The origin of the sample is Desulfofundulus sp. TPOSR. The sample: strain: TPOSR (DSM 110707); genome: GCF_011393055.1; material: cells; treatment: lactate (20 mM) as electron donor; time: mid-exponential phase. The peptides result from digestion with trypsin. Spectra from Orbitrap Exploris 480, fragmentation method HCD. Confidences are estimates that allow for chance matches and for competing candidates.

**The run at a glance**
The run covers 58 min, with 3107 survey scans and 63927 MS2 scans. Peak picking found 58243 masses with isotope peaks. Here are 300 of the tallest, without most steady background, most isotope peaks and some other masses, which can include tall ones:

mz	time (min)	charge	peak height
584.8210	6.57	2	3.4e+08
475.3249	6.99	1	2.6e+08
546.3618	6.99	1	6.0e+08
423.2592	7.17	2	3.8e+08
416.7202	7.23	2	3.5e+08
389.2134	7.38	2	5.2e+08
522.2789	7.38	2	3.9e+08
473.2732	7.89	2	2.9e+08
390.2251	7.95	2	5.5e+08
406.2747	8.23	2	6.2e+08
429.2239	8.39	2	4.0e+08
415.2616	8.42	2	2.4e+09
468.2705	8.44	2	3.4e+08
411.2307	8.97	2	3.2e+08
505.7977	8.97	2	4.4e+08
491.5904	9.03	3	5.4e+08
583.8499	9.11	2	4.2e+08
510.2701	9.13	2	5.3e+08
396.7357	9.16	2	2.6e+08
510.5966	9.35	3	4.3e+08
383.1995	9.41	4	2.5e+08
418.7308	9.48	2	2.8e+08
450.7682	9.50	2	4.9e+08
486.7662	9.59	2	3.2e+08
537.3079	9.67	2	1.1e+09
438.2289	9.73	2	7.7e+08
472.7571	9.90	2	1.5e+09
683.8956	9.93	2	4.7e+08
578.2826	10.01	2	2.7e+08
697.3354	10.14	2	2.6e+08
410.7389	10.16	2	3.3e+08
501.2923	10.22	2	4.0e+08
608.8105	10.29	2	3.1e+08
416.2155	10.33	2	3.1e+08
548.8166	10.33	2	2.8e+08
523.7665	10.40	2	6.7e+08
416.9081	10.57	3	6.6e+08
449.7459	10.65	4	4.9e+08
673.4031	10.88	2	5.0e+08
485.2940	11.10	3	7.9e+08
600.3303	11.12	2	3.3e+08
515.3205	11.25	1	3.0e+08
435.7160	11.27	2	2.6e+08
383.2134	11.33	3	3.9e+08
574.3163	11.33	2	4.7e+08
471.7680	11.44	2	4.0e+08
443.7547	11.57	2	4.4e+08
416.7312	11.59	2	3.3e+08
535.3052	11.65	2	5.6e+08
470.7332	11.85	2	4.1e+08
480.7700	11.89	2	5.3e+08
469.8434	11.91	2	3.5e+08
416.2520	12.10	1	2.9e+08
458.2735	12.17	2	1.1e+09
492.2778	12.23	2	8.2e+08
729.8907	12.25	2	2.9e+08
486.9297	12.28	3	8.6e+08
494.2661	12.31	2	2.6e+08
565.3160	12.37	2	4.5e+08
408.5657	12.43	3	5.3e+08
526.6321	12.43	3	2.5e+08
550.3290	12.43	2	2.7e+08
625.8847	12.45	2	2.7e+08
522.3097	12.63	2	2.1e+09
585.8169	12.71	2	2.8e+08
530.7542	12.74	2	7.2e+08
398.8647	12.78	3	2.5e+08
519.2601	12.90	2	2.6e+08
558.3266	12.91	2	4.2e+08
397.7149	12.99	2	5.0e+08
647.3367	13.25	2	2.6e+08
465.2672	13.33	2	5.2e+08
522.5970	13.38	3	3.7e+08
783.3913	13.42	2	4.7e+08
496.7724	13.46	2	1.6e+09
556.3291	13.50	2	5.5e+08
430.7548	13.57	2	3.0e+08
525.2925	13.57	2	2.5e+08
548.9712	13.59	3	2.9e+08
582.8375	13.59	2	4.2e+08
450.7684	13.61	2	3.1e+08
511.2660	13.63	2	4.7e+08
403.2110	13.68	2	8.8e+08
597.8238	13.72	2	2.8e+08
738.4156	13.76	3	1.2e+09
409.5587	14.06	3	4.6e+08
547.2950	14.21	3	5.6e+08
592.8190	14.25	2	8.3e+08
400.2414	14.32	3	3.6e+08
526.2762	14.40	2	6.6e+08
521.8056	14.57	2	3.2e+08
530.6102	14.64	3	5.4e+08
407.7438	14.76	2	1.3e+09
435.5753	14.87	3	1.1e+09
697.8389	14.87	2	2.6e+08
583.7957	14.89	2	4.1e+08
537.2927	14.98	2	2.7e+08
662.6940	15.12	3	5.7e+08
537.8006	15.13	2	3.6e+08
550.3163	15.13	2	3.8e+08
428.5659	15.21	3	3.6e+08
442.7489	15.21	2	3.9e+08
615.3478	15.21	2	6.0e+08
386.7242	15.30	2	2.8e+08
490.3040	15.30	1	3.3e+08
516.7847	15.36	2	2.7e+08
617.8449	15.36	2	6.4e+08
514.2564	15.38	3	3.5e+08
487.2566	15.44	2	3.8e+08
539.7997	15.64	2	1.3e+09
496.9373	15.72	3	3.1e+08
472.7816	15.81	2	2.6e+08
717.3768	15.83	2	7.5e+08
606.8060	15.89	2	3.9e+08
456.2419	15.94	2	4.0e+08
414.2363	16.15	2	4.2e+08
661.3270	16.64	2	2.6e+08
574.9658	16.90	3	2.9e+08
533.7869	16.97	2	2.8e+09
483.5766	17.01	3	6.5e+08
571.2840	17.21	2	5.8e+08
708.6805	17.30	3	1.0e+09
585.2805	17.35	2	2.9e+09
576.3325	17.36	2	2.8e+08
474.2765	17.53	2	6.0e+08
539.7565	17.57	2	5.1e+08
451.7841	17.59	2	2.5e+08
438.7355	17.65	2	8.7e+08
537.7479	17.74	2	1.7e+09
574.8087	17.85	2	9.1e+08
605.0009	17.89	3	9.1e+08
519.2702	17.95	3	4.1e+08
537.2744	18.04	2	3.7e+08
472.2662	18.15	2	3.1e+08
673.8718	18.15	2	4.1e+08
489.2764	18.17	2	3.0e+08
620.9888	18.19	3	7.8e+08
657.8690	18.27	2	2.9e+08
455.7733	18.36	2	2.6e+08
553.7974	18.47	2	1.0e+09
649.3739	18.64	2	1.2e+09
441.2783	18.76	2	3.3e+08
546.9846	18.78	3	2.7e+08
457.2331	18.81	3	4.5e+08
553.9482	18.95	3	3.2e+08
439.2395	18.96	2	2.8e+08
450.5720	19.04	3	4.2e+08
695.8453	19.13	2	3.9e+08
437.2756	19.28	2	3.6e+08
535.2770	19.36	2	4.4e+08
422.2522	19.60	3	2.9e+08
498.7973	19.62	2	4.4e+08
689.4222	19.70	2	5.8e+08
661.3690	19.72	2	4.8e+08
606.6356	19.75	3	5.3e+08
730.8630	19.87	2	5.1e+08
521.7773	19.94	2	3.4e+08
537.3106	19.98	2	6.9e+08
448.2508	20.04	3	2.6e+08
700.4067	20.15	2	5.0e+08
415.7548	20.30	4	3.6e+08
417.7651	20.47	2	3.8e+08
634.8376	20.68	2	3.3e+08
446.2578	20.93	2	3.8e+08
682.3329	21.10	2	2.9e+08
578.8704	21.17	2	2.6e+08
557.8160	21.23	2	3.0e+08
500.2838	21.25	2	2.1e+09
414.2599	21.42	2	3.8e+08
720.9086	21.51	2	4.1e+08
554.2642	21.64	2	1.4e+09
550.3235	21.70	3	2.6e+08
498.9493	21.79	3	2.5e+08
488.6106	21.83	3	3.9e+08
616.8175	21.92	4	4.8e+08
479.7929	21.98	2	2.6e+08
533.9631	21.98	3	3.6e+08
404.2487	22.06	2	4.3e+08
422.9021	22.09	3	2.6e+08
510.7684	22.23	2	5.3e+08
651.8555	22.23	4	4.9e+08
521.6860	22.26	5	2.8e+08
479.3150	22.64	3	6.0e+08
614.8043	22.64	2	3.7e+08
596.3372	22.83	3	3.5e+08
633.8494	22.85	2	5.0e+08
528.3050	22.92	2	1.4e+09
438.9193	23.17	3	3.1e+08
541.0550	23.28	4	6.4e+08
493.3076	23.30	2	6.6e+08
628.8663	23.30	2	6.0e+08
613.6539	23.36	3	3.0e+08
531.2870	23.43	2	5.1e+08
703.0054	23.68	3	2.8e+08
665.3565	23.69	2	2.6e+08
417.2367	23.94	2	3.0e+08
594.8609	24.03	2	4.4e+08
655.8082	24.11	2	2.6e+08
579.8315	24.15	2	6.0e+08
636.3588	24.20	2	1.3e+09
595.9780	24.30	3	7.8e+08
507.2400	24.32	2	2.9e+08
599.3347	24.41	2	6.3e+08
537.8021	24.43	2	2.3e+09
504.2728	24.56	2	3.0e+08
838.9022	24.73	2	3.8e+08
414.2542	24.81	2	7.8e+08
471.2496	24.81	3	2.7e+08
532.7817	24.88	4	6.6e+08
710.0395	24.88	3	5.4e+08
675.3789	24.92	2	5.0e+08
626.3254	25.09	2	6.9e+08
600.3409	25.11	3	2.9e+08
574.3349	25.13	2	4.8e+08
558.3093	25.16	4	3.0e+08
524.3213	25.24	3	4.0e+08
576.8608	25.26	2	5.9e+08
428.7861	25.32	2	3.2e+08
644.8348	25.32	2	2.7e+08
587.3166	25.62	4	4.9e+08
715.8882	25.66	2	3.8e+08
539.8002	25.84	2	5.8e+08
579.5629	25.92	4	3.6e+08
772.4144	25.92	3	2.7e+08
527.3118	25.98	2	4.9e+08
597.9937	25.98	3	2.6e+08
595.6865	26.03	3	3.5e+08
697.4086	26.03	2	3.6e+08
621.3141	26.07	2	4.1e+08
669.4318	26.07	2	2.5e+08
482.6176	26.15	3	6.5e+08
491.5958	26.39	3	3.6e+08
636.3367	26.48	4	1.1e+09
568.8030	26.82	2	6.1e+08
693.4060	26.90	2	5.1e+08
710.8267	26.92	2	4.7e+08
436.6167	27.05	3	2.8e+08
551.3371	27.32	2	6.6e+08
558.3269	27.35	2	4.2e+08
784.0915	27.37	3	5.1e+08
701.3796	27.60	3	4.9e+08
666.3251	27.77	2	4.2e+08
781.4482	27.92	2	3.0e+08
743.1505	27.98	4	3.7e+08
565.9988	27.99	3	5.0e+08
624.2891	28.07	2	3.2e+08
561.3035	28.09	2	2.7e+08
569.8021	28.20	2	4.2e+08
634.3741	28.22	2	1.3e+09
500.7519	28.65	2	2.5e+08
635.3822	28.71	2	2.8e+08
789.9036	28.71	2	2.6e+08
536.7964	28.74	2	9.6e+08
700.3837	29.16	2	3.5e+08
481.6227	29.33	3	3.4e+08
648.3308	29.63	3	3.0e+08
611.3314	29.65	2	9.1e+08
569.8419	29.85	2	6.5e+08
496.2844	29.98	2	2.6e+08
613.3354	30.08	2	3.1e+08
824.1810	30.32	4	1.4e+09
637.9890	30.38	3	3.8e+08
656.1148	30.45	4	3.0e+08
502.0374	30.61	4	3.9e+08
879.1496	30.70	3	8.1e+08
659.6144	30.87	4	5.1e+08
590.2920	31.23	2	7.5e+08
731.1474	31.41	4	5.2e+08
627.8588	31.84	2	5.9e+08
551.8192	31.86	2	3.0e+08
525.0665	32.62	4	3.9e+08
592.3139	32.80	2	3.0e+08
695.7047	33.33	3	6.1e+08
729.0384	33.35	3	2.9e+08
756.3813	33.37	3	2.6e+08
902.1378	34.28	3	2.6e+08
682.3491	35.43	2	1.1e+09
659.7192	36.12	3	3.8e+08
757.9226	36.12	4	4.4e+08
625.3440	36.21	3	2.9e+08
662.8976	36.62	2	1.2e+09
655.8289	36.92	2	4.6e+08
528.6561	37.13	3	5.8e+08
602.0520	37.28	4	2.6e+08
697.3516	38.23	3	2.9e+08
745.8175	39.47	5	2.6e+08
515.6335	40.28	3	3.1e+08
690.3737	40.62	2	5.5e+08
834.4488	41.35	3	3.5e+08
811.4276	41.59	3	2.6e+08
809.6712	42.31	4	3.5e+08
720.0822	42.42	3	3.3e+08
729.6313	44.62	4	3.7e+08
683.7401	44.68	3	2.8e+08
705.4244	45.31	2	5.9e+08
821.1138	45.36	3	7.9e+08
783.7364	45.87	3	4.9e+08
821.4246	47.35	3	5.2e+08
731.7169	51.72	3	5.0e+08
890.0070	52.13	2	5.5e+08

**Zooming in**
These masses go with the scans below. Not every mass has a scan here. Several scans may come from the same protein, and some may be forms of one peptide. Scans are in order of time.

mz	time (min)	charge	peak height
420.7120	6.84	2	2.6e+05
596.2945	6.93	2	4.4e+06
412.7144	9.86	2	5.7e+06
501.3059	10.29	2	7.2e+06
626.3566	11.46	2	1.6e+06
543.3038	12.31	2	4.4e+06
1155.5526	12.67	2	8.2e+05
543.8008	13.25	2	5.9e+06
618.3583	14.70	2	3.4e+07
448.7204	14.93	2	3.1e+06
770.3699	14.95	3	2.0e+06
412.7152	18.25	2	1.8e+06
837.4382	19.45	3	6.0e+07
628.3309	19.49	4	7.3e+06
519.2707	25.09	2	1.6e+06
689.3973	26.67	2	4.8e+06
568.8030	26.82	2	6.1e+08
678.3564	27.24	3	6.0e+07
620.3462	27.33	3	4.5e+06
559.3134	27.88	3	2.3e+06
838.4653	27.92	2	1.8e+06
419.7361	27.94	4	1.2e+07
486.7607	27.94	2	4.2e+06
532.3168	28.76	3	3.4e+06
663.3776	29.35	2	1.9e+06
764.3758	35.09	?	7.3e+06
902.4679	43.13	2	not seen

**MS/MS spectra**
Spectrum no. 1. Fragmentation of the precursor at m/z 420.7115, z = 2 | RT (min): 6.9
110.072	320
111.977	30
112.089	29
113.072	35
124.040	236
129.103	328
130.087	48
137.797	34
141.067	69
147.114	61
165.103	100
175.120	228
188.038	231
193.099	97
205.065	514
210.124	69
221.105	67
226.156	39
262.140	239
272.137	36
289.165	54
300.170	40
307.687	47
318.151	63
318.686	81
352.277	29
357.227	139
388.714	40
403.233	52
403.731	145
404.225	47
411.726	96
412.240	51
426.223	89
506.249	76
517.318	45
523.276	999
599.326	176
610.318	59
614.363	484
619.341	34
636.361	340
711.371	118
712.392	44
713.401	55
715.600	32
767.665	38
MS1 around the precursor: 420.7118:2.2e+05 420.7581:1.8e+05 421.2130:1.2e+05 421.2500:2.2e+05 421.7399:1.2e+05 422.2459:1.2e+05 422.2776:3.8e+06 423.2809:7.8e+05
Explained peaks:
175.120	y1 +R
289.165	y2 +N
426.223	y3 +H
523.276	y4 +P
262.140	y4^2+
636.361	y5 +L
318.686	y5^2+
205.065	b2 +GM[Oxidation]
318.151	b3 +L
272.137	y2-17
506.249	y4-17
619.341	y5-17
141.067	b2-64
388.714	precursor-64^2+
110.072	immonium H
112.089	immonium R-17
Top candidate: GM[Oxidation]LPHNR (99%)

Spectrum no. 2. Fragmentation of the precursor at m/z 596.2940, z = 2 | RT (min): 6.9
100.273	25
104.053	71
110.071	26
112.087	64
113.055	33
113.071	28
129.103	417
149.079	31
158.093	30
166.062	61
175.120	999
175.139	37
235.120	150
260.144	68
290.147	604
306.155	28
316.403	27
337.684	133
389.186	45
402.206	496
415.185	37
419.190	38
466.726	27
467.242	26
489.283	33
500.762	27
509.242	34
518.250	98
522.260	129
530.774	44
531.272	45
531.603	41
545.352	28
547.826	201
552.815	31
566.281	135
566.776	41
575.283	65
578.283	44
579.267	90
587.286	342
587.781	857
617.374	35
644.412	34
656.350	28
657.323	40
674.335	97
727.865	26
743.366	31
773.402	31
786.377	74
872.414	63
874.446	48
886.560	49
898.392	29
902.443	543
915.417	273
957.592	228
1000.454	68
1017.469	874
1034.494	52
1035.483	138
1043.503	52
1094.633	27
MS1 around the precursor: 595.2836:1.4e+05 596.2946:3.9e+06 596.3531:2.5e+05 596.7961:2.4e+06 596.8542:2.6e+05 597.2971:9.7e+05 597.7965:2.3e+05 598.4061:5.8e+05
Explained peaks:
175.120	y1 +R
290.147	y2 +D
419.190	y3 +E
337.684	y5^2+ +RV
402.206	y6^2+ +E
466.726	y7^2+ +E
530.774	y8^2+ +K
260.144	b2 +MK
389.186	b3 +E
674.335	b5 +ER
773.402	b6 +V
902.443	b7 +E
1017.469	b8 +D
509.242	b8^2+
158.093	y1-17
656.350	y5-18
786.377	y6-17
915.417	y7-17
522.260	y8-17^2+
1000.454	b8-17
874.446	a7
587.286	precursor-18^2+
587.781	precursor-17^2+
104.053	immonium M
112.087	immonium R-17
531.272	y8^2+ iso1
Top candidate: MKEERVEDR (99%)

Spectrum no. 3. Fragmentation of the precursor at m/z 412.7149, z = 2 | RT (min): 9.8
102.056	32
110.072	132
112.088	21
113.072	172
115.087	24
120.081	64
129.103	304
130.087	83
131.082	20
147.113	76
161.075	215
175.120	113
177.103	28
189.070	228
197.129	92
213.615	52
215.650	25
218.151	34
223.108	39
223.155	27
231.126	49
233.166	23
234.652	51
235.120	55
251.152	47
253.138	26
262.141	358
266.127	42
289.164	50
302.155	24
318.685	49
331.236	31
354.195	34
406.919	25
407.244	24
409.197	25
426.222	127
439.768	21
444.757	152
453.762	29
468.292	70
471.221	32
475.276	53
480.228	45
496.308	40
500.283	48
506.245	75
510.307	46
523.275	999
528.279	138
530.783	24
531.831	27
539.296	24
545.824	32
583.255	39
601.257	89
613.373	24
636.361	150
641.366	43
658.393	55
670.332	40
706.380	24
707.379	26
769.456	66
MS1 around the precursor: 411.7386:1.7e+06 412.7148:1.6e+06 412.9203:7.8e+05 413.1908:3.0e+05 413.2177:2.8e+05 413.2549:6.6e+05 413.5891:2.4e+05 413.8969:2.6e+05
Compared with scan 1, the neutral mass is about 15.99 Da lighter. The peaks in common include that scan's y1, y2, y3, y4, y4^2+, y5 and y5^2+. Shifted by that mass: scan 1's b2 to 189.070, b3 to 302.155.
Explained peaks:
175.120	y1 +R
289.164	y2 +N
426.222	y3 +H
523.275	y4 +P
262.141	y4^2+
636.361	y5 +L
318.685	y5^2+
189.070	b2 +GM
302.155	b3 +L
409.197	y3-17
506.245	y4-17
161.075	a2
235.120	internal PH
110.072	immonium H
112.088	immonium R-17
Top candidate: GMLPHNR (98%)

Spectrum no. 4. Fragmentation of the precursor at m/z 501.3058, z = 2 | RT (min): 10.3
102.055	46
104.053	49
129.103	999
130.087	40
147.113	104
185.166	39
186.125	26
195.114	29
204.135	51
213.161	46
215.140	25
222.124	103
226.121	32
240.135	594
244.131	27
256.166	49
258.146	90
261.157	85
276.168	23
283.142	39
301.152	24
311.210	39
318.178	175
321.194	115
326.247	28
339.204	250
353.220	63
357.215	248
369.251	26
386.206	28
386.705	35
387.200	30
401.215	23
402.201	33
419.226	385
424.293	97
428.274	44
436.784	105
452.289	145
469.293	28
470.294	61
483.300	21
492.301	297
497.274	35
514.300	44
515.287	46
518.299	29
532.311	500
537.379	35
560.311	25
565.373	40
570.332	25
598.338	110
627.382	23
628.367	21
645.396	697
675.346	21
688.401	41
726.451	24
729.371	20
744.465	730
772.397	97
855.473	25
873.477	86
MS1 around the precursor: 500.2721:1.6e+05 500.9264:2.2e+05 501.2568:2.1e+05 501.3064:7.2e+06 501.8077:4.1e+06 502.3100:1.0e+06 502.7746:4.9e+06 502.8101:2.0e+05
Explained peaks:
147.113	y1 +K
261.157	y2 +N
318.178	y3 +G
419.226	y4 +T
532.311	y5 +L
645.396	y6 +I
744.465	y7 +V
436.784	y8^2+ +K
258.146	b2 +EK
357.215	b3 +V
470.294	b4 +I
129.103	y1-18
130.087	y1-17
244.131	y2-17
301.152	y3-17
401.215	y4-18
402.201	y4-17
514.300	y5-18
515.287	y5-17
627.382	y6-18
628.367	y6-17
726.451	y7-18
428.274	y8-17^2+
240.135	b2-18
339.204	b3-18
452.289	b4-18
565.373	b5-18
102.055	a1
492.301	precursor-18^2+
185.166	internal VI-28
213.161	internal VI
215.140	internal LT
326.247	internal VIL
386.206	internal LTGN
Top candidate: EKVILTGNK (99%)

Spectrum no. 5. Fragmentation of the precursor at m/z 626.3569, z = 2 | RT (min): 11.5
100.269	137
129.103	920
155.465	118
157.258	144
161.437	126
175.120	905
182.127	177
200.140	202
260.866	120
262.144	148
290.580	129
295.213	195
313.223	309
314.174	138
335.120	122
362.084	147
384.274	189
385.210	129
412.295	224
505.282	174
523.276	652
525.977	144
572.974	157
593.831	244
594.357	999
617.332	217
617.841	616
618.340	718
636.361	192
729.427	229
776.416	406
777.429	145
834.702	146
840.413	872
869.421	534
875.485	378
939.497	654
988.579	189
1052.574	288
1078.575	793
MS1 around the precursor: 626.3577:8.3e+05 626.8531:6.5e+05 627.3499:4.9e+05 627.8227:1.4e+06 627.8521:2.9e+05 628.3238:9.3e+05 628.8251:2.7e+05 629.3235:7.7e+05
Against scan 1, the neutral mass is about 411.29 Da heavier. Shared peaks include scan 1's y1, y4 and y5. Shifted by that mass: that scan's b3 to 729.427 (b7 here).
Explained peaks:
175.120	y1 +R
523.276	y4 +PHN
636.361	y5 +L
840.413	y7 +GM[Oxidation]
939.497	y8 +V
1052.574	y9 +I
200.140	b2 +KA
313.223	b3 +I
412.295	b4 +V
729.427	b7 +GM[Oxidation]L
776.416	y7-64
875.485	y8-64
988.579	y9-64
182.127	b2-18
295.213	b3-18
594.357	precursor-64^2+
617.841	precursor-17^2+
618.340	precursor-17^2+ iso1
Top candidate: KAIVGM[Oxidation]LPHNR (99%)

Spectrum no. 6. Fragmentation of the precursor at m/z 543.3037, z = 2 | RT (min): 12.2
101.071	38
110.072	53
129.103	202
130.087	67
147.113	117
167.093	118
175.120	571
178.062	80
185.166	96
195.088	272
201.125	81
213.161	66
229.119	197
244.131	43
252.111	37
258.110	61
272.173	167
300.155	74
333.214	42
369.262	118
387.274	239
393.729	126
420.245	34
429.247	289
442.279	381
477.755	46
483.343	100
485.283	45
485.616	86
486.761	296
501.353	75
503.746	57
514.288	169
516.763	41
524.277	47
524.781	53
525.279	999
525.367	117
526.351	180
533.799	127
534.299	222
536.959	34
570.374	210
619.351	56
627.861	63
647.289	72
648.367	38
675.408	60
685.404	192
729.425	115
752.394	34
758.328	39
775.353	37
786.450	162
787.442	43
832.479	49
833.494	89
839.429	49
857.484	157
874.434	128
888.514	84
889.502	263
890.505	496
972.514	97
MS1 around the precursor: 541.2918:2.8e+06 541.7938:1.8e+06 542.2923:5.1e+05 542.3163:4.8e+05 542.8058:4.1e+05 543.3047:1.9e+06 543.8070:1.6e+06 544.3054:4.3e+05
Explained peaks:
175.120	y1 +R
442.279	y4 +PLG
570.374	y5 +K
685.404	y6 +D
786.450	y7 +T
393.729	y7^2+
857.484	y8 +A
429.247	y8^2+
972.514	y9 +D
486.761	y9^2+
229.119	b2 +LD
300.155	b3 +A
420.245	y8-18^2+
477.755	y9-18^2+
201.125	a2
534.299	precursor-18^2+
Top candidate: LDATDKPLGR (99%)

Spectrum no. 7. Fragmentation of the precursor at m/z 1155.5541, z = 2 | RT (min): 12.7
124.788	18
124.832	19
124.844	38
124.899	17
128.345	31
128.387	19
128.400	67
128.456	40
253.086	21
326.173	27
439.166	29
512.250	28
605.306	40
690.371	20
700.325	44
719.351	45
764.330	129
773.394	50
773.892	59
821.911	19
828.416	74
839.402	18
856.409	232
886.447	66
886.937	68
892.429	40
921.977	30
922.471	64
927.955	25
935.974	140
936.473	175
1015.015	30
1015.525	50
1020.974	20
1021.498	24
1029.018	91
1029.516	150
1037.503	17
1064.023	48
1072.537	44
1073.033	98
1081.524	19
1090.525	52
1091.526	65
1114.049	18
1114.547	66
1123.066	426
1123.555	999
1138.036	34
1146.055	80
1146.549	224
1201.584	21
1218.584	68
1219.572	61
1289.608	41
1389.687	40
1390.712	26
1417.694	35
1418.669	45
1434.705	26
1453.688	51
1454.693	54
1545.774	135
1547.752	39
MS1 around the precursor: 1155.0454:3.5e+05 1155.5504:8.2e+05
Explained peaks:
253.086	y2 +SM[Oxidation]
439.166	y3 +W
764.330	y6 +PEV
892.429	y7 +K
1091.526	y9 +AQ
1219.572	y10 +Q
1453.688	y12 +PH
605.306	b5
719.351	b6 +N
856.409	b7 +H
1090.525	b9 +PH
1218.584	b10 +Q
1289.608	b11 +A
1417.694	b12 +Q
1545.774	b13 +K
773.394	b13^2+
821.911	b14^2+ +P
886.447	b15^2+ +E
935.974	b16^2+ +V
1029.018	b17^2+ +W
1072.537	b18^2+ +S
1201.584	y10-18
1064.023	b18-17^2+
828.416	a7
1389.687	a12
1146.055	precursor-18^2+
1146.549	precursor-17^2+
326.173	internal PEV
512.250	internal PEVW
690.371	internal PHQAQK
773.892	b13^2+ iso1
936.473	b16^2+ iso1
1029.516	b17^2+ iso1
1073.033	b18^2+ iso1
1454.693	y12 iso1
Top candidate: VYRGENHPHQAQKPEVWSM[Oxidation] picked at isotope +1 (99%)

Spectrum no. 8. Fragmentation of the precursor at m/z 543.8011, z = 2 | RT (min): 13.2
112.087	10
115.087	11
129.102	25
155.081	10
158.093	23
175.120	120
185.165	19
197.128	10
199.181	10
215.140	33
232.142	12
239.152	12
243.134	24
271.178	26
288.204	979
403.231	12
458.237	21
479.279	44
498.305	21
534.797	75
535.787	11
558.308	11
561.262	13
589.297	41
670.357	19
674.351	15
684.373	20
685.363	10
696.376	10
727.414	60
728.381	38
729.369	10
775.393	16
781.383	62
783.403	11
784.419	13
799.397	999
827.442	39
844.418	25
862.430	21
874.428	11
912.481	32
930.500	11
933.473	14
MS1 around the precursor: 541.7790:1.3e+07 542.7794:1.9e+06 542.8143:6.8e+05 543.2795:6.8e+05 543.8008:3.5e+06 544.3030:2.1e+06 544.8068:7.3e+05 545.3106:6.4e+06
Explained peaks:
175.120	y1 +R
288.204	y2 +I
403.231	y3 +D
589.297	y5 +GE
479.279	y8^2+ +LVR
243.134	b2 +EL
498.305	b4 +VR
684.373	b6 +GE
799.397	b7 +D
912.481	b8 +I
158.093	y1-17
271.178	y2-17
827.442	y7-17
781.383	b7-18
215.140	a2
534.797	precursor-18^2+
112.087	immonium R-17
Top candidate: ELVRGEDIR (99%)

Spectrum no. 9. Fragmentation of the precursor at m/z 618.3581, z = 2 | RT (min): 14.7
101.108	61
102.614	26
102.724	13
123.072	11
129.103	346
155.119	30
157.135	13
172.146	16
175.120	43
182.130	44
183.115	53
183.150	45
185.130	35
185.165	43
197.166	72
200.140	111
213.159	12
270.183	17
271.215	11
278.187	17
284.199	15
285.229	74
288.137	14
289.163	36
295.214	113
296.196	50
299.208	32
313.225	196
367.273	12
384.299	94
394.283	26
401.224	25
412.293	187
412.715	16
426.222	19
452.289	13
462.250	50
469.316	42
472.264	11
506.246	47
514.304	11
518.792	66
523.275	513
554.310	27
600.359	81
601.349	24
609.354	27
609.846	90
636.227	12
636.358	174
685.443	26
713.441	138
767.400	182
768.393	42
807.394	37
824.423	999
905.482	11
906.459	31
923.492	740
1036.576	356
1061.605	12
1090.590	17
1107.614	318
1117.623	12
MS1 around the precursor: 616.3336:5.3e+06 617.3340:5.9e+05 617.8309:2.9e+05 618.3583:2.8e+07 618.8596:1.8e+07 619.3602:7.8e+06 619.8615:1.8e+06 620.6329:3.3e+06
Compared with scan 5, this peptide measures about 16.00 Da lighter. Shared peaks include that scan's b2, b3, b4, y1, y4 and y5. Moved by the same mass: that scan's b7 to 713.441, y7 to 824.423, y8 to 923.492, y9 to 1036.576.
Explained peaks:
175.120	y1 +R
289.163	y2 +N
426.222	y3 +H
523.275	y4 +P
636.358	y5 +L
767.400	y6 +M
824.423	y7 +G
412.715	y7^2+
923.492	y8 +V
462.250	y8^2+
1036.576	y9 +I
518.792	y9^2+
1107.614	y10 +A
554.310	y10^2+
200.140	b2 +KA
313.225	b3 +I
412.293	b4 +V
469.316	b5 +G
600.359	b6 +M
713.441	b7 +L
1061.605	b10 +PHN
506.246	y4-17
807.394	y7-17
906.459	y8-17
1090.590	y10-17
182.130	b2-18
183.115	b2-17
295.214	b3-18
296.196	b3-17
394.283	b4-18
452.289	b5-17
101.108	a1
172.146	a2
285.229	a3
384.299	a4
685.443	a7
609.354	precursor-18^2+
609.846	precursor-17^2+
157.135	internal AI-28
185.130	internal AI
185.165	internal IV-28
213.159	internal IV
270.183	internal IVG
284.199	internal AIV
288.137	internal VGM
401.224	internal IVGM
Top candidate: KAIVGMLPHNR (99%)

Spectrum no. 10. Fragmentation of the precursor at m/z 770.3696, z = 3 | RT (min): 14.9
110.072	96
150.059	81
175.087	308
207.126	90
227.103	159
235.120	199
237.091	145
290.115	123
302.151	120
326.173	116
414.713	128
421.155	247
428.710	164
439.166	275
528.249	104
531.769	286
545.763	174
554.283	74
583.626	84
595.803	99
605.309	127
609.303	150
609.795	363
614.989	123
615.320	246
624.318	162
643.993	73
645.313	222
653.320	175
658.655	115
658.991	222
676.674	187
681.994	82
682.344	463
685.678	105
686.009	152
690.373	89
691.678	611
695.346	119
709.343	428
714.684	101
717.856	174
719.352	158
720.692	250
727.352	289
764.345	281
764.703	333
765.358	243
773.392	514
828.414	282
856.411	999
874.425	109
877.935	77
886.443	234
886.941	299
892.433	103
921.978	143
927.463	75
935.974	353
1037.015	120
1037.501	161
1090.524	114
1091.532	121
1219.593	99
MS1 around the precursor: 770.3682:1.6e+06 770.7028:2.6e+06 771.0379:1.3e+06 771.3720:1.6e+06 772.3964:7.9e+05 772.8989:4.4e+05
Explained peaks:
150.059	y1 +M
237.091	y2 +S
439.166	y3 +W[Oxidation]
892.433	y7
1091.532	y9 +AQ
1219.593	y10 +Q
727.352	y12^2+ +PH
605.309	b5
719.352	b6 +N
856.411	b7 +H
428.710	b7^2+
1090.524	b9 +PH
545.763	b9^2+
609.795	b10^2+ +Q
645.313	b11^2+ +A
709.343	b12^2+ +Q
773.392	b13^2+ +K
886.443	b15^2+ +PE
935.974	b16^2+ +V
1037.015	b17^2+ +W[Oxidation]
421.155	y3-18
874.425	y7-18
877.935	b15-17^2+
927.463	b16-17^2+
828.414	a7
764.703	precursor-17^3+
207.126	internal HP-28
227.103	internal PE
235.120	internal HP
290.115	internal W[Oxidation]S
302.151	internal VW[Oxidation]
326.173	internal PEV
528.249	internal PEVW[Oxidation]
690.373	internal PHQAQK
110.072	immonium H
886.941	b15^2+ iso1
Top candidate: VYRGENHPHQAQKPEVW[Oxidation]SM (85%); or VYRGENHPHQAQKPEVWSM[Oxidation] (10%)
Localization is not certain.

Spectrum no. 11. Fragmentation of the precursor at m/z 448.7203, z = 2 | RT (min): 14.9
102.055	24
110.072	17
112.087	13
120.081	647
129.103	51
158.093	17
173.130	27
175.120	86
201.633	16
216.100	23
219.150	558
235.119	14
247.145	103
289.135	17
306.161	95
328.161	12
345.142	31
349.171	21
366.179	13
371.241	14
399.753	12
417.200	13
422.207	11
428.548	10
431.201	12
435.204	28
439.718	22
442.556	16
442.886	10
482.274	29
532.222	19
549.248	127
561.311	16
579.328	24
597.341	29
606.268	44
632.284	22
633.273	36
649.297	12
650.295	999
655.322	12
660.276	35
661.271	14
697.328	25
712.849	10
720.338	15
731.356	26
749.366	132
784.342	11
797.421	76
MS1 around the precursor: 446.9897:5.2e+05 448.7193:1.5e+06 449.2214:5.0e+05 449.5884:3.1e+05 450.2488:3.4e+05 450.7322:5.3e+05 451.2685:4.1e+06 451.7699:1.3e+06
Explained peaks:
175.120	y1 +R
306.161	y2 +M
435.204	y3 +E
549.248	y4 +N
650.295	y5 +T
749.366	y6 +V
247.145	b2 +FV
158.093	y1-17
289.135	y2-17
532.222	y4-17
632.284	y5-18
633.273	y5-17
731.356	y6-18
366.179	y6-18^2+
219.150	a2
439.718	precursor-18^2+
216.100	internal TN
345.142	internal TNE
102.055	immonium E
112.087	immonium R-17
120.081	immonium F
Top candidate: FVTNEMR (99%)

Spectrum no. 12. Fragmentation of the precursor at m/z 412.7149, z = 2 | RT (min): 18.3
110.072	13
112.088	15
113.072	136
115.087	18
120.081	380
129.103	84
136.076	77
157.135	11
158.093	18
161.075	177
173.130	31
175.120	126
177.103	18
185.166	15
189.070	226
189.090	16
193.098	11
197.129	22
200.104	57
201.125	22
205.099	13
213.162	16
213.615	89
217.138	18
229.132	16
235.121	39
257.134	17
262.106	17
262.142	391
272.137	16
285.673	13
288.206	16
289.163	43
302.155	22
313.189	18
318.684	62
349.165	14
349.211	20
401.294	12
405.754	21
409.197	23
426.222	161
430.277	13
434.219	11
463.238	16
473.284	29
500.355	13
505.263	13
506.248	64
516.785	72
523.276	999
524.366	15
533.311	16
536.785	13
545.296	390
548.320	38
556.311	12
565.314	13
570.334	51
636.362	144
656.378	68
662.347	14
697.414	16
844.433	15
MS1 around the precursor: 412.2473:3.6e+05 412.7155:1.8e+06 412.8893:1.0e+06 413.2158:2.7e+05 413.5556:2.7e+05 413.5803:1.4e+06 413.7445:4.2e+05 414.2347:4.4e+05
The same precursor as scan 3, but 8 min later. The peaks in common include scan 3's b3, y1, y2, y3, y4, y4^2+, y5 and y5^2+.
Explained peaks:
175.120	y1 +R
289.163	y2 +N
426.222	y3 +H
523.276	y4 +P
262.142	y4^2+
636.362	y5 +L
318.684	y5^2+
189.070	b2 +GM
302.155	b3 +L
158.093	y1-17
272.137	y2-17
409.197	y3-17
505.263	y4-18
506.248	y4-17
161.075	a2
235.121	internal PH
349.165	internal PHN
110.072	immonium H
112.088	immonium R-17
Top candidate: GMLPHNR (99%)

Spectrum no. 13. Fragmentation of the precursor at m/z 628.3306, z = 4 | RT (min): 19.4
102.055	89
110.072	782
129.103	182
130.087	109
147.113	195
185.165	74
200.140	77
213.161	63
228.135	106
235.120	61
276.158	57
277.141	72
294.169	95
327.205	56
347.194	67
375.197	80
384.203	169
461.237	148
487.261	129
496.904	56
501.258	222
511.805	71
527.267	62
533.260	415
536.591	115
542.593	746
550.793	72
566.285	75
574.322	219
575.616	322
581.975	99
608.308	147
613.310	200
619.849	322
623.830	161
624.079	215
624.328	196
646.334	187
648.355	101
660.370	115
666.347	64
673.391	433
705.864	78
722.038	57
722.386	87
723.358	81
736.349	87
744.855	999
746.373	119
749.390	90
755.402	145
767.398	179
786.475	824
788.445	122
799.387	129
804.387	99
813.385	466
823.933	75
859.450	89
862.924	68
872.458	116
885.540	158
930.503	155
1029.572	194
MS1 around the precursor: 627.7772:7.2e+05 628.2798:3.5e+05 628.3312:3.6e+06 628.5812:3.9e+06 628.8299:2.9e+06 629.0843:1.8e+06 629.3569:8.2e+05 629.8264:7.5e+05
Explained peaks:
147.113	y1 +K
276.158	y2 +E
347.194	y3 +A
461.237	y4 +N
574.322	y5 +I
673.391	y6 +V
786.475	y7 +I
885.540	y8 +V
511.805	y9^2+ +H
648.355	y12^2+ +TGD
705.864	y13^2+ +D
755.402	y14^2+ +V
823.933	y15^2+ +H
872.458	y16^2+ +P
581.975	y16^3+
294.169	b2 +HR
666.347	b5 +PQF
767.398	b6 +T
384.203	b6^2+
501.258	b8^2+ +PH
550.793	b9^2+ +V
608.308	b10^2+ +D
744.855	b13^2+ +TGD
496.904	b13^3+
813.385	b14^2+ +H
542.593	b14^3+
862.924	b15^2+ +V
575.616	b15^3+
613.310	b16^3+ +I
646.334	b17^3+ +V
722.038	b19^3+ +IN
129.103	y1-18
130.087	y1-17
277.141	b2-17
749.390	b6-18
375.197	b6-18^2+
736.349	b13-17^2+
804.387	b14-18^2+
623.830	precursor-18^4+
624.079	precursor-17^4+
185.165	internal VI-28
200.140	internal IN-28
213.161	internal VI
228.135	internal IN
235.120	internal PH
327.205	internal VIN
102.055	immonium E
110.072	immonium H
624.328	precursor-17^4+ iso1
Top candidate: HRPQFTPHVDTGDHVIVINAEK (99%)

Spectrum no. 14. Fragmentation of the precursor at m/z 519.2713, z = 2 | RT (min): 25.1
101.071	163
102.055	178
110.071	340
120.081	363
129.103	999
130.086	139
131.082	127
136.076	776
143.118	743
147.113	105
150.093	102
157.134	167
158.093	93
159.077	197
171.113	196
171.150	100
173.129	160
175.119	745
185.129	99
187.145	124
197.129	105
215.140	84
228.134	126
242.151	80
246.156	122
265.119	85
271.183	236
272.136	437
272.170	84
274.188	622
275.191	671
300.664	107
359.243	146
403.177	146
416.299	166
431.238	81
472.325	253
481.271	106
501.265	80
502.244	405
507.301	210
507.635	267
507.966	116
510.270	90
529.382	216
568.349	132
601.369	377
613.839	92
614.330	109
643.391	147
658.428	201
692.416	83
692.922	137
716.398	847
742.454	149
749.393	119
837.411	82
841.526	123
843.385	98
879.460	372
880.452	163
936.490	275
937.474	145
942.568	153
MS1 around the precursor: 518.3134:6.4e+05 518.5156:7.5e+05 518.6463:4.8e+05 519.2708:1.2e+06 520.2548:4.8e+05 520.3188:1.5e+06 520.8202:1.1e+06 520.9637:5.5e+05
Explained peaks:
175.119	y1 +R
246.156	y2 +A
359.243	y3 +L
472.325	y4 +L
601.369	y5 +E
716.398	y6 +D
879.460	y7 +Y
936.490	y8 +G
159.077	b2 +TG
158.093	y1-17
131.082	a2
510.270	precursor-18^2+
102.055	immonium E
136.076	immonium Y
Top candidate: TGYDELLAR (99%)

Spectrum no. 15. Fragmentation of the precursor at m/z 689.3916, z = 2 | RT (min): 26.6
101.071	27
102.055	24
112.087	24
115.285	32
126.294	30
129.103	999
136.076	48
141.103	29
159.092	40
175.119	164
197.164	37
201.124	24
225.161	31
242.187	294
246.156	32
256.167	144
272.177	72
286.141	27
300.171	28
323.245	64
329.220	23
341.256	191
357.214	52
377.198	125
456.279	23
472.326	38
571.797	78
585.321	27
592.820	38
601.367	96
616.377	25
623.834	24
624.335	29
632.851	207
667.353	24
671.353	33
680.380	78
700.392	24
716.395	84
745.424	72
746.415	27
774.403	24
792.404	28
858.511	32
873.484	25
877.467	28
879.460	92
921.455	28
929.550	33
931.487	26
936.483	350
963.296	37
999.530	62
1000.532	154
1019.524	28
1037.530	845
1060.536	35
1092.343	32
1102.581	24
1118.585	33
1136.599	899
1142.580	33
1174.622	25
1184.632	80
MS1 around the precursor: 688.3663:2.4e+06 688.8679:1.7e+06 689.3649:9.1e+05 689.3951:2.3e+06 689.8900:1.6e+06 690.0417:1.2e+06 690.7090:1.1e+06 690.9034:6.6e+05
Compared with scan 14, this peptide measures about 340.24 Da heavier. Recurring here: scan 14's y1, y2, y4, y5, y6, y7 and y8.
Explained peaks:
175.119	y1 +R
246.156	y2 +A
472.326	y4 +LL
601.367	y5 +E
716.395	y6 +D
879.460	y7 +Y
936.483	y8 +G
1037.530	y9 +T
1136.599	y10 +V
632.851	y11^2+ +K
242.187	b2 +LK
341.256	b3 +V
1118.585	y10-18
624.335	y11-17^2+
225.161	b2-17
323.245	b3-18
201.124	internal VT
329.220	internal KVT
102.055	immonium E
112.087	immonium R-17
136.076	immonium Y
Top candidate: LKVTGYDELLAR (99%)

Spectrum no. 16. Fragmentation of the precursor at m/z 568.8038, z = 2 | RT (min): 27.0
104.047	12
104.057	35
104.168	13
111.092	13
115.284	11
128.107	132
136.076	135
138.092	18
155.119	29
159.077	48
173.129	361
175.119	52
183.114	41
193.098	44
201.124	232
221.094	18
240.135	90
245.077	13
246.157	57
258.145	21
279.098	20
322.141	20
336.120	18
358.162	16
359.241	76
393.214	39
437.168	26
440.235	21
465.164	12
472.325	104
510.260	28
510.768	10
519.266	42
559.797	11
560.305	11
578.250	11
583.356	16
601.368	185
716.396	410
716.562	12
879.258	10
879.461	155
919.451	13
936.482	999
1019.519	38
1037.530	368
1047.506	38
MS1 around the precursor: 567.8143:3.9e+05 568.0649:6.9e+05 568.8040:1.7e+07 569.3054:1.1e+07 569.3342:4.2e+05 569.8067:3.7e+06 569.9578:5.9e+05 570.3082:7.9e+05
Against scan 14, this peptide measures about 99.07 Da heavier. Shared peaks include that scan's y1, y2, y3, y4, y5, y6, y7 and y8. Shifted by that mass: that scan's b2 to 258.145 (b3 here).
Explained peaks:
175.119	y1 +R
246.157	y2 +A
359.241	y3 +L
472.325	y4 +L
601.368	y5 +E
716.396	y6 +D
879.461	y7 +Y
440.235	y7^2+
936.482	y8 +G
1037.530	y9 +T
519.266	y9^2+
201.124	b2 +VT
258.145	b3 +G
583.356	y5-18
919.451	y8-17
1019.519	y9-18
510.260	y9-18^2+
183.114	b2-18
240.135	b3-18
173.129	a2
559.797	precursor-18^2+
159.077	internal TG
193.098	internal GY-28
221.094	internal GY
245.077	internal DE
279.098	internal YD
322.141	internal TGY
336.120	internal GYD
358.162	internal DEL
437.168	internal TGYD
465.164	internal GYDE
136.076	immonium Y
Top candidate: VTGYDELLAR (99%)

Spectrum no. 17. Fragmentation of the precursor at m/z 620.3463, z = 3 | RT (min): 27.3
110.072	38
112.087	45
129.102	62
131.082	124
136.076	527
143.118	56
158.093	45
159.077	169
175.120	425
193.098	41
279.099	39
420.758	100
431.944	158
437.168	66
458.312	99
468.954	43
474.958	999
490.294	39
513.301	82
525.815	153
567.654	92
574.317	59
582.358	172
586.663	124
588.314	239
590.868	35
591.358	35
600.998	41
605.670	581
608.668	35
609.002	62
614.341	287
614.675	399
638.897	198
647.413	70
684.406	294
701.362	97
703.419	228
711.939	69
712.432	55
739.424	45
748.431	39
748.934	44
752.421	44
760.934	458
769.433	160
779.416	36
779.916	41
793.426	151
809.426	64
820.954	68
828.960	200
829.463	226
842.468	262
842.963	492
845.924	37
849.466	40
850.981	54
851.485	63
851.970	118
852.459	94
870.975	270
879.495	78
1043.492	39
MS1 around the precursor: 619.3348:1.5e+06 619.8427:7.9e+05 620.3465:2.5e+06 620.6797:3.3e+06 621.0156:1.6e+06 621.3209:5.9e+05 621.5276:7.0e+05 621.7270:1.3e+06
Explained peaks:
175.120	y1 +R
458.312	y4 +LAV
684.406	y6 +PE
420.758	y7^2+ +R
590.868	y10^2+ +LAR
647.413	y11^2+ +L
711.939	y12^2+ +E
513.301	y13^3+ +D
850.981	y14^2+ +Y
567.654	y14^3+
879.495	y15^2+ +G
586.663	y15^3+
159.077	b2 +TG
437.168	b4 +YD
588.314	b10^2+
701.362	b12^2+ +PE
793.426	b14^2+ +LA
842.963	b15^2+ +V
158.093	y1-17
490.294	y8-17^2+
525.815	y9-17^2+
582.358	y10-17^2+
638.897	y11-17^2+
703.419	y12-17^2+
760.934	y13-17^2+
842.468	y14-17^2+
870.975	y15-17^2+
131.082	a2
614.341	precursor-18^3+
614.675	precursor-17^3+
279.099	internal YD
112.087	immonium R-17
136.076	immonium Y
851.485	y14^2+ iso1
Top candidate: TGYDELLARRPELAVR (99%)

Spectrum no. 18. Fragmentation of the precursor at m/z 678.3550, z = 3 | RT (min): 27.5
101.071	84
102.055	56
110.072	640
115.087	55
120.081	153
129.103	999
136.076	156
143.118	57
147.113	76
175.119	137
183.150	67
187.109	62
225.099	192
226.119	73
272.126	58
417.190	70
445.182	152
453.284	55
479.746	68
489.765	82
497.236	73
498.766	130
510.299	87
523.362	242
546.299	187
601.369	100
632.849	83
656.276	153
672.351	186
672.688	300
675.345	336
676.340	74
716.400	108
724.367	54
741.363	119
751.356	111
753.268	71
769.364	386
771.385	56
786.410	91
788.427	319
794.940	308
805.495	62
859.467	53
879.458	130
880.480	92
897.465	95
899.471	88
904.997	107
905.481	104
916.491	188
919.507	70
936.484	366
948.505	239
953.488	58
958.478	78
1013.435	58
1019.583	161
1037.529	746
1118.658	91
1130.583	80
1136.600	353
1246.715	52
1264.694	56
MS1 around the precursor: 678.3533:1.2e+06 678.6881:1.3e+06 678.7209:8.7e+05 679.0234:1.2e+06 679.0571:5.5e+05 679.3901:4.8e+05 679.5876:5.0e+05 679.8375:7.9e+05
Relative to scan 15, this peptide measures about 655.27 Da heavier. Recurring here: that scan's y1, y5, y6, y7, y8, y9, y10 and y11^2+. Shifted by that mass: that scan's b2 to 897.465 (b9 here).
Explained peaks:
175.119	y1 +R
601.369	y5
716.400	y6 +D
879.458	y7 +Y
936.484	y8 +G
1037.529	y9 +T
1136.600	y10 +V
1264.694	y11 +K
632.849	y11^2+
794.940	y15^2+
948.505	y18^2+ +SGY
225.099	b2 +HS
445.182	b4 +GY
656.276	b7 +PGG
769.364	b8 +L
897.465	b9 +K
498.766	b10^2+ +V
751.356	b8-18
489.765	b10-18^2+
417.190	a4
672.351	precursor-18^3+
672.688	precursor-17^3+
453.284	internal PGGLK
102.055	immonium E
110.072	immonium H
136.076	immonium Y
Top candidate: HSGYPGGLKVTGYDELLAR (99%)

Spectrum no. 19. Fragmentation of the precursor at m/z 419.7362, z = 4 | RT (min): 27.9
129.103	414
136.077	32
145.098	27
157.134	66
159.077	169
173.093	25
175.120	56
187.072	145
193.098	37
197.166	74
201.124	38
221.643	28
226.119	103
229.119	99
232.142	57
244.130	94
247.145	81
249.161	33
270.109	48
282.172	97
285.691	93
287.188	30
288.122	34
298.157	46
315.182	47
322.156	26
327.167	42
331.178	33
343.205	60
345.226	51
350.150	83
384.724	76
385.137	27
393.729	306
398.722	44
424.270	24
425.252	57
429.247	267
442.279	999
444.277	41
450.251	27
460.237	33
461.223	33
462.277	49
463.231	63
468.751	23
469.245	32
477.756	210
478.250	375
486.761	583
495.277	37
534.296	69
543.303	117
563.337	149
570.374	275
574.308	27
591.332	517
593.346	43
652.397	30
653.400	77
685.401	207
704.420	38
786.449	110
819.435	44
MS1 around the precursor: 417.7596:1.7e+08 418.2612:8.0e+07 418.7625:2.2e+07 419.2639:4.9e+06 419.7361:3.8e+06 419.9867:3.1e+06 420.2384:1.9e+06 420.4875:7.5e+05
Relative to scan 6, the neutral mass is about 590.32 Da heavier. The peaks in common include scan 6's y1, y4, y5, y6, y7, y7^2+, y8^2+ and y9^2+. Moved by the same mass: that scan's b2 to 819.435 (b6 here).
Explained peaks:
175.120	y1 +R
232.142	y2 +G
345.226	y3 +L
442.279	y4 +P
221.643	y4^2+
570.374	y5 +K
285.691	y5^2+
685.401	y6 +D
343.205	y6^2+
786.449	y7 +T
393.729	y7^2+
429.247	y8^2+ +A
486.761	y9^2+ +D
543.303	y10^2+ +L
315.182	b2 +KW
478.250	b3 +Y
591.332	b4 +I
704.420	b5 +L
819.435	b6 +D
424.270	y4-18
425.252	y4-17
384.724	y7-18^2+
477.756	y9-18^2+
534.296	y10-18^2+
298.157	b2-17
460.237	b3-18
461.223	b3-17
574.308	b4-17
287.188	a2
450.251	a3
563.337	a4
145.098	internal AT-28
159.077	internal DA-28
173.093	internal AT
187.072	internal DA
201.124	internal LD-28
229.119	internal LD
244.130	internal DK
270.109	internal DAT-18
288.122	internal DAT
322.156	internal WY-28
350.150	internal WY
136.077	immonium Y
Top candidate: KWYILDATDKPLGR (99%)

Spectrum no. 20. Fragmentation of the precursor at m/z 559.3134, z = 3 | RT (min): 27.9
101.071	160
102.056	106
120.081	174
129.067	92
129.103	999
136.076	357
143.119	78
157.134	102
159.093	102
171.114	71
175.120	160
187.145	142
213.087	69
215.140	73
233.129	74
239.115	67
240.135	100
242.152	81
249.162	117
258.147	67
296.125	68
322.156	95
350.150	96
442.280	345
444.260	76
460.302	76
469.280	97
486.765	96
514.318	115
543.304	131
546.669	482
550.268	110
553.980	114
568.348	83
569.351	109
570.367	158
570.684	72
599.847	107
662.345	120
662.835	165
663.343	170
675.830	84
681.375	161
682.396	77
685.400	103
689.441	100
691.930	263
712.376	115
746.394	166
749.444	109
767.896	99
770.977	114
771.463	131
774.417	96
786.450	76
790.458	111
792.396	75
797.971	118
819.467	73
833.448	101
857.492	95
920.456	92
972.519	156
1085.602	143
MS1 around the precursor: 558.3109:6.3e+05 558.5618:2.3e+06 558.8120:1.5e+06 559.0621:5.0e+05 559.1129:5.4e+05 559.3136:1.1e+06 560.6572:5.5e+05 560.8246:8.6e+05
Same neutral mass as scan 19, in a different charge state and at about the same time. The peaks in common include that scan's y1, y4, y5, y6, y7, y9^2+ and y10^2+.
Explained peaks:
175.120	y1 +R
442.280	y4 +PLG
570.367	y5 +K
685.400	y6 +D
786.450	y7 +T
857.492	y8 +A
972.519	y9 +D
486.765	y9^2+
1085.602	y10 +L
543.304	y10^2+
599.847	y11^2+ +I
681.375	y12^2+ +Y
774.417	y13^2+ +W
136.076	immonium Y
159.093	immonium W
Top candidate: KWYILDATDKPLGR (99%)

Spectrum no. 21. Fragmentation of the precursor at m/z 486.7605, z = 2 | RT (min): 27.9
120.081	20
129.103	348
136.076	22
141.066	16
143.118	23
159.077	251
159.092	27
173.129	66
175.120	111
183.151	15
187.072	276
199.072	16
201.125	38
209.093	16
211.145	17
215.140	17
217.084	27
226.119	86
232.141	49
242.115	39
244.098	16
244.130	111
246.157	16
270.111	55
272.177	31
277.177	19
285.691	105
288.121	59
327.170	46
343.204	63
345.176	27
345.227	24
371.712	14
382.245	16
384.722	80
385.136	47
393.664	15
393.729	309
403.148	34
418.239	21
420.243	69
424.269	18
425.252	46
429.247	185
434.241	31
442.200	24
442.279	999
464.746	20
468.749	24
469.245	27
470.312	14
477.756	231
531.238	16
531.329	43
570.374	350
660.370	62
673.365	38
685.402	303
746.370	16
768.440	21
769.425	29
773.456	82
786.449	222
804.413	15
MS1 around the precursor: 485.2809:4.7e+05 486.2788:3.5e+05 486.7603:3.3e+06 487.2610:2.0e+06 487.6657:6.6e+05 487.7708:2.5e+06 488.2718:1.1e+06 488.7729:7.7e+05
Relative to scan 6, this peptide measures about 113.09 Da lighter. The peaks in common include that scan's y1, y4, y5, y6, y7, y7^2+ and y8^2+. Shifted by that mass: that scan's b3 to 187.072 (b2 here).
Explained peaks:
175.120	y1 +R
232.141	y2 +G
345.227	y3 +L
442.279	y4 +P
570.374	y5 +K
285.691	y5^2+
685.402	y6 +D
343.204	y6^2+
786.449	y7 +T
393.729	y7^2+
429.247	y8^2+ +A
187.072	b2 +DA
288.121	b3 +T
403.148	b4 +D
531.238	b5 +K
424.269	y4-18
425.252	y4-17
277.177	y5-17^2+
768.440	y7-18
769.425	y7-17
384.722	y7-18^2+
420.243	y8-18^2+
270.111	b3-18
385.136	b4-18
159.077	a2
477.756	precursor-18^2+
183.151	internal PL-28
199.072	internal TD-18
211.145	internal PL
217.084	internal TD
244.130	internal DK
327.170	internal TDK-18
345.176	internal TDK
Top candidate: DATDKPLGR (99%)

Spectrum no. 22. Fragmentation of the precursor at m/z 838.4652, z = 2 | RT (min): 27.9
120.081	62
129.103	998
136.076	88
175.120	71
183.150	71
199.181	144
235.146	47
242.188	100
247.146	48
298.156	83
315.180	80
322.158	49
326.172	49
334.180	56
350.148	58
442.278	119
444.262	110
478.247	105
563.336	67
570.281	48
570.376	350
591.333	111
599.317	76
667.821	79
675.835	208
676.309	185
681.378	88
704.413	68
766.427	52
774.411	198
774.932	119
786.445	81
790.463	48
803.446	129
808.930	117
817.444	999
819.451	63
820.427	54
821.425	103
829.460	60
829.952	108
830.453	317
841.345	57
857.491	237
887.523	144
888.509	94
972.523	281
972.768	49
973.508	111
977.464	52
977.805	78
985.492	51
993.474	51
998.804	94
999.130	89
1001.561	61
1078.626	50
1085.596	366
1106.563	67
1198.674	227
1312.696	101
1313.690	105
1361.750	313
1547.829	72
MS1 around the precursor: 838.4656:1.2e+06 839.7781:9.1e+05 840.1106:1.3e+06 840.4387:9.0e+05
The same neutral mass as scan 19, at another charge and at about the same time. Shared peaks include scan 19's b3, b4, b5, b6, y1, y4, y5 and y7.
Explained peaks:
175.120	y1 +R
442.278	y4 +PLG
570.376	y5 +K
786.445	y7 +TD
857.491	y8 +A
972.523	y9 +D
1085.596	y10 +L
1198.674	y11 +I
1361.750	y12 +Y
681.378	y12^2+
1547.829	y13 +W
774.411	y13^2+
315.180	b2 +KW
478.247	b3 +Y
591.333	b4 +I
704.413	b5 +L
819.451	b6 +D
1106.563	b9 +ATD
298.156	b2-17
973.508	b8-18
1313.690	b11-18
563.336	a4
829.460	precursor-18^2+
829.952	precursor-17^2+
136.076	immonium Y
Top candidate: KWYILDATDKPLGR (99%)

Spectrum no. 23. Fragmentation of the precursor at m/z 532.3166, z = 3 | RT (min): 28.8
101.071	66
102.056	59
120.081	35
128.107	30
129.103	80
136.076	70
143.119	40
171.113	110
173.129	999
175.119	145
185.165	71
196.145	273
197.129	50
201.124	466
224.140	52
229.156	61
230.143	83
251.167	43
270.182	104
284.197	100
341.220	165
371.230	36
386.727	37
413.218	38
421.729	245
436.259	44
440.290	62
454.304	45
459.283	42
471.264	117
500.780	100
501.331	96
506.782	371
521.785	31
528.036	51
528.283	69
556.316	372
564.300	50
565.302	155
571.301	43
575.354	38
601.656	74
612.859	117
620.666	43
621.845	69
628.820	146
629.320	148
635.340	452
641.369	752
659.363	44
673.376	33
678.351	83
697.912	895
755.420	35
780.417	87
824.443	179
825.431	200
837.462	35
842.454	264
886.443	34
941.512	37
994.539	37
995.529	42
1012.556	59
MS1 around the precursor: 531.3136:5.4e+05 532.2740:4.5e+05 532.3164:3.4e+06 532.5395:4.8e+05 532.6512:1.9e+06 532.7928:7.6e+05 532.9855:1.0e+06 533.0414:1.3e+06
Explained peaks:
175.119	y1 +R
501.331	y4 +GRL
251.167	y4^2+
842.454	y7 +PED
421.729	y7^2+
941.512	y8 +V
471.264	y8^2+
1012.556	y9 +A
506.782	y9^2+
556.316	y10^2+ +V
612.859	y11^2+ +L
641.369	y12^2+ +G
697.912	y13^2+ +I
201.124	b2 +TV
371.230	b4 +IG
824.443	y7-18
825.431	y7-17
413.218	y7-17^2+
994.539	y9-18
995.529	y9-17
173.129	a2
143.119	internal IG-28
171.113	internal IG
197.129	internal VP
270.182	internal VIG
284.197	internal IGL
341.220	internal GLVA
102.056	immonium E
Top candidate: TVIGLVAVPEDGRLR (99%)

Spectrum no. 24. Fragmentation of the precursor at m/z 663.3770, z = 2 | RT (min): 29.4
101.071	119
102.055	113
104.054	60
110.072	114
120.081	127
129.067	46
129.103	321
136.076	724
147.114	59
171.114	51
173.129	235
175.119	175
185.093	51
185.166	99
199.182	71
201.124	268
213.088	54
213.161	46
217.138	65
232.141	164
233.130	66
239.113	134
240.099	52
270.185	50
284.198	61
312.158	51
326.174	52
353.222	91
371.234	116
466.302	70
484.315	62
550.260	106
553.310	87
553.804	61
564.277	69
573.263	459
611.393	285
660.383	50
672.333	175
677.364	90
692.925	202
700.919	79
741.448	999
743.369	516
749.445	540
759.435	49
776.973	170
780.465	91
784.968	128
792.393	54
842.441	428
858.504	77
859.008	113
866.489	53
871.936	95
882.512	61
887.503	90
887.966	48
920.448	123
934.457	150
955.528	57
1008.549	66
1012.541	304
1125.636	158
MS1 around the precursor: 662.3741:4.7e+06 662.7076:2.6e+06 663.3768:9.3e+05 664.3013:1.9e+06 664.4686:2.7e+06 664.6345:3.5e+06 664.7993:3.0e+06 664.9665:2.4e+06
Against scan 23, this peptide measures about 269.19 Da lighter. Shared peaks include that scan's b2, b4 and y1. Shifted by that mass: that scan's y4 to 232.141 (y2 here), y7 to 573.263 (y5 here), y8 to 672.333 (y6 here), y9 to 743.369 (y7 here).
Explained peaks:
175.119	y1 +R
232.141	y2 +G
573.263	y5 +PED
672.333	y6 +V
743.369	y7 +A
842.441	y8 +V
955.528	y9 +L
1012.541	y10 +G
1125.636	y11 +I
201.124	b2 +TV
371.234	b4 +IG
484.315	b5 +L
353.222	b4-18
466.302	b5-18
173.129	a2
270.185	internal VIG
284.198	internal IGL
326.174	internal VPE
102.055	immonium E
Top candidate: TVIGLVAVPEDGR (99%)

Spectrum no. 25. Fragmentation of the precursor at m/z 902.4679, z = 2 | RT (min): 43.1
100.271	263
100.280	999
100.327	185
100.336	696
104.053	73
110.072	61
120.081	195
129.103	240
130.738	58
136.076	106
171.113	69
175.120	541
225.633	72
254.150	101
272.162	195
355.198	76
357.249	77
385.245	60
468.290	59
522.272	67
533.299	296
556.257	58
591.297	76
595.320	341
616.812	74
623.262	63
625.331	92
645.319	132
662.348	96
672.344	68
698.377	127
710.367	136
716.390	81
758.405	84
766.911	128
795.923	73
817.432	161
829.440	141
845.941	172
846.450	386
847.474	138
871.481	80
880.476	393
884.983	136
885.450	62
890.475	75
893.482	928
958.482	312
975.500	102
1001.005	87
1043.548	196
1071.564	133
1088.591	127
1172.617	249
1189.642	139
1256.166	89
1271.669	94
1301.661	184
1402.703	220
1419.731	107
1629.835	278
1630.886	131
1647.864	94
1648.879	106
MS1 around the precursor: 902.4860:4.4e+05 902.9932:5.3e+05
Explained peaks: no assignments
Top candidate: no reliable match

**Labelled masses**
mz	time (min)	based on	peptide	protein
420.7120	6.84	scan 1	GM[Oxidation]LPHNR	rplM
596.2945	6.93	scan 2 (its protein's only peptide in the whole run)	MKEERVEDR	disA (rests on one peptide)
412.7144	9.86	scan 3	GMLPHNR	rplM
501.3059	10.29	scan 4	EKVILTGNK	rplM
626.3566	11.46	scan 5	KAIVGM[Oxidation]LPHNR	rplM
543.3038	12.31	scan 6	LDATDKPLGR	rplM
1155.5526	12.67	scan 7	VYRGENHPHQAQKPEVWSM[Oxidation] picked at isotope +1	rplM
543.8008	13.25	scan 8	ELVRGEDIR	Cell division protein FtsA (A0A1M6AJ47)
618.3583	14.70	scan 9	KAIVGMLPHNR	rplM
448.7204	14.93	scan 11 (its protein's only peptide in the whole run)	FVTNEMR	CoA transferase (A0A6N7IQ95) (rests on one peptide)
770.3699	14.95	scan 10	VYRGENHPHQAQKPEVW[Oxidation]SM (site uncertain)	rplM
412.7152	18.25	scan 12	GMLPHNR	rplM
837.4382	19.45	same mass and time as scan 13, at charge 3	HRPQFTPHVDTGDHVIVINAEK	rplM
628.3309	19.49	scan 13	HRPQFTPHVDTGDHVIVINAEK	rplM
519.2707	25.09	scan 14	TGYDELLAR	rplM
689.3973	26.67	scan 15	LKVTGYDELLAR	rplM
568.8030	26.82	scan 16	VTGYDELLAR	rplM
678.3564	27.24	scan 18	HSGYPGGLKVTGYDELLAR	rplM
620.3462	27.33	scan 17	TGYDELLARRPELAVR	rplM
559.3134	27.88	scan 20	KWYILDATDKPLGR	rplM
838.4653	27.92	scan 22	KWYILDATDKPLGR	rplM
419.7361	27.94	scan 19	KWYILDATDKPLGR	rplM
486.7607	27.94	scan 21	DATDKPLGR	rplM
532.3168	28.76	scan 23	TVIGLVAVPEDGRLR	Cell division protein FtsA (A0A1M6AJ47)
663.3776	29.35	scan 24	TVIGLVAVPEDGR	Cell division protein FtsA (A0A1M6AJ47)
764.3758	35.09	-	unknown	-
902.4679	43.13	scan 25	unknown	-

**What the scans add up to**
- Scans 1, 3, 4, 5, 6, 7, 9, 10, 12, 13, 14, 15, 16, 17, 18, 19, 20, 21 and 22: 13 peptides of Large ribosomal subunit protein uL13 (rplM, A0A1M6GB11, Desulfofundulus thermosubterraneus). These scans cover residues 15-28, 41-69, 78-114 and 125-143 of its 143 residues.
- Scans 8, 23 and 24: 3 peptides of Cell division protein FtsA (SAMN02745219_00166, A0A1M6AJ47, Desulfofundulus thermosubterraneus). These scans cover residues 20-34 and 271-279 of its 691 residues.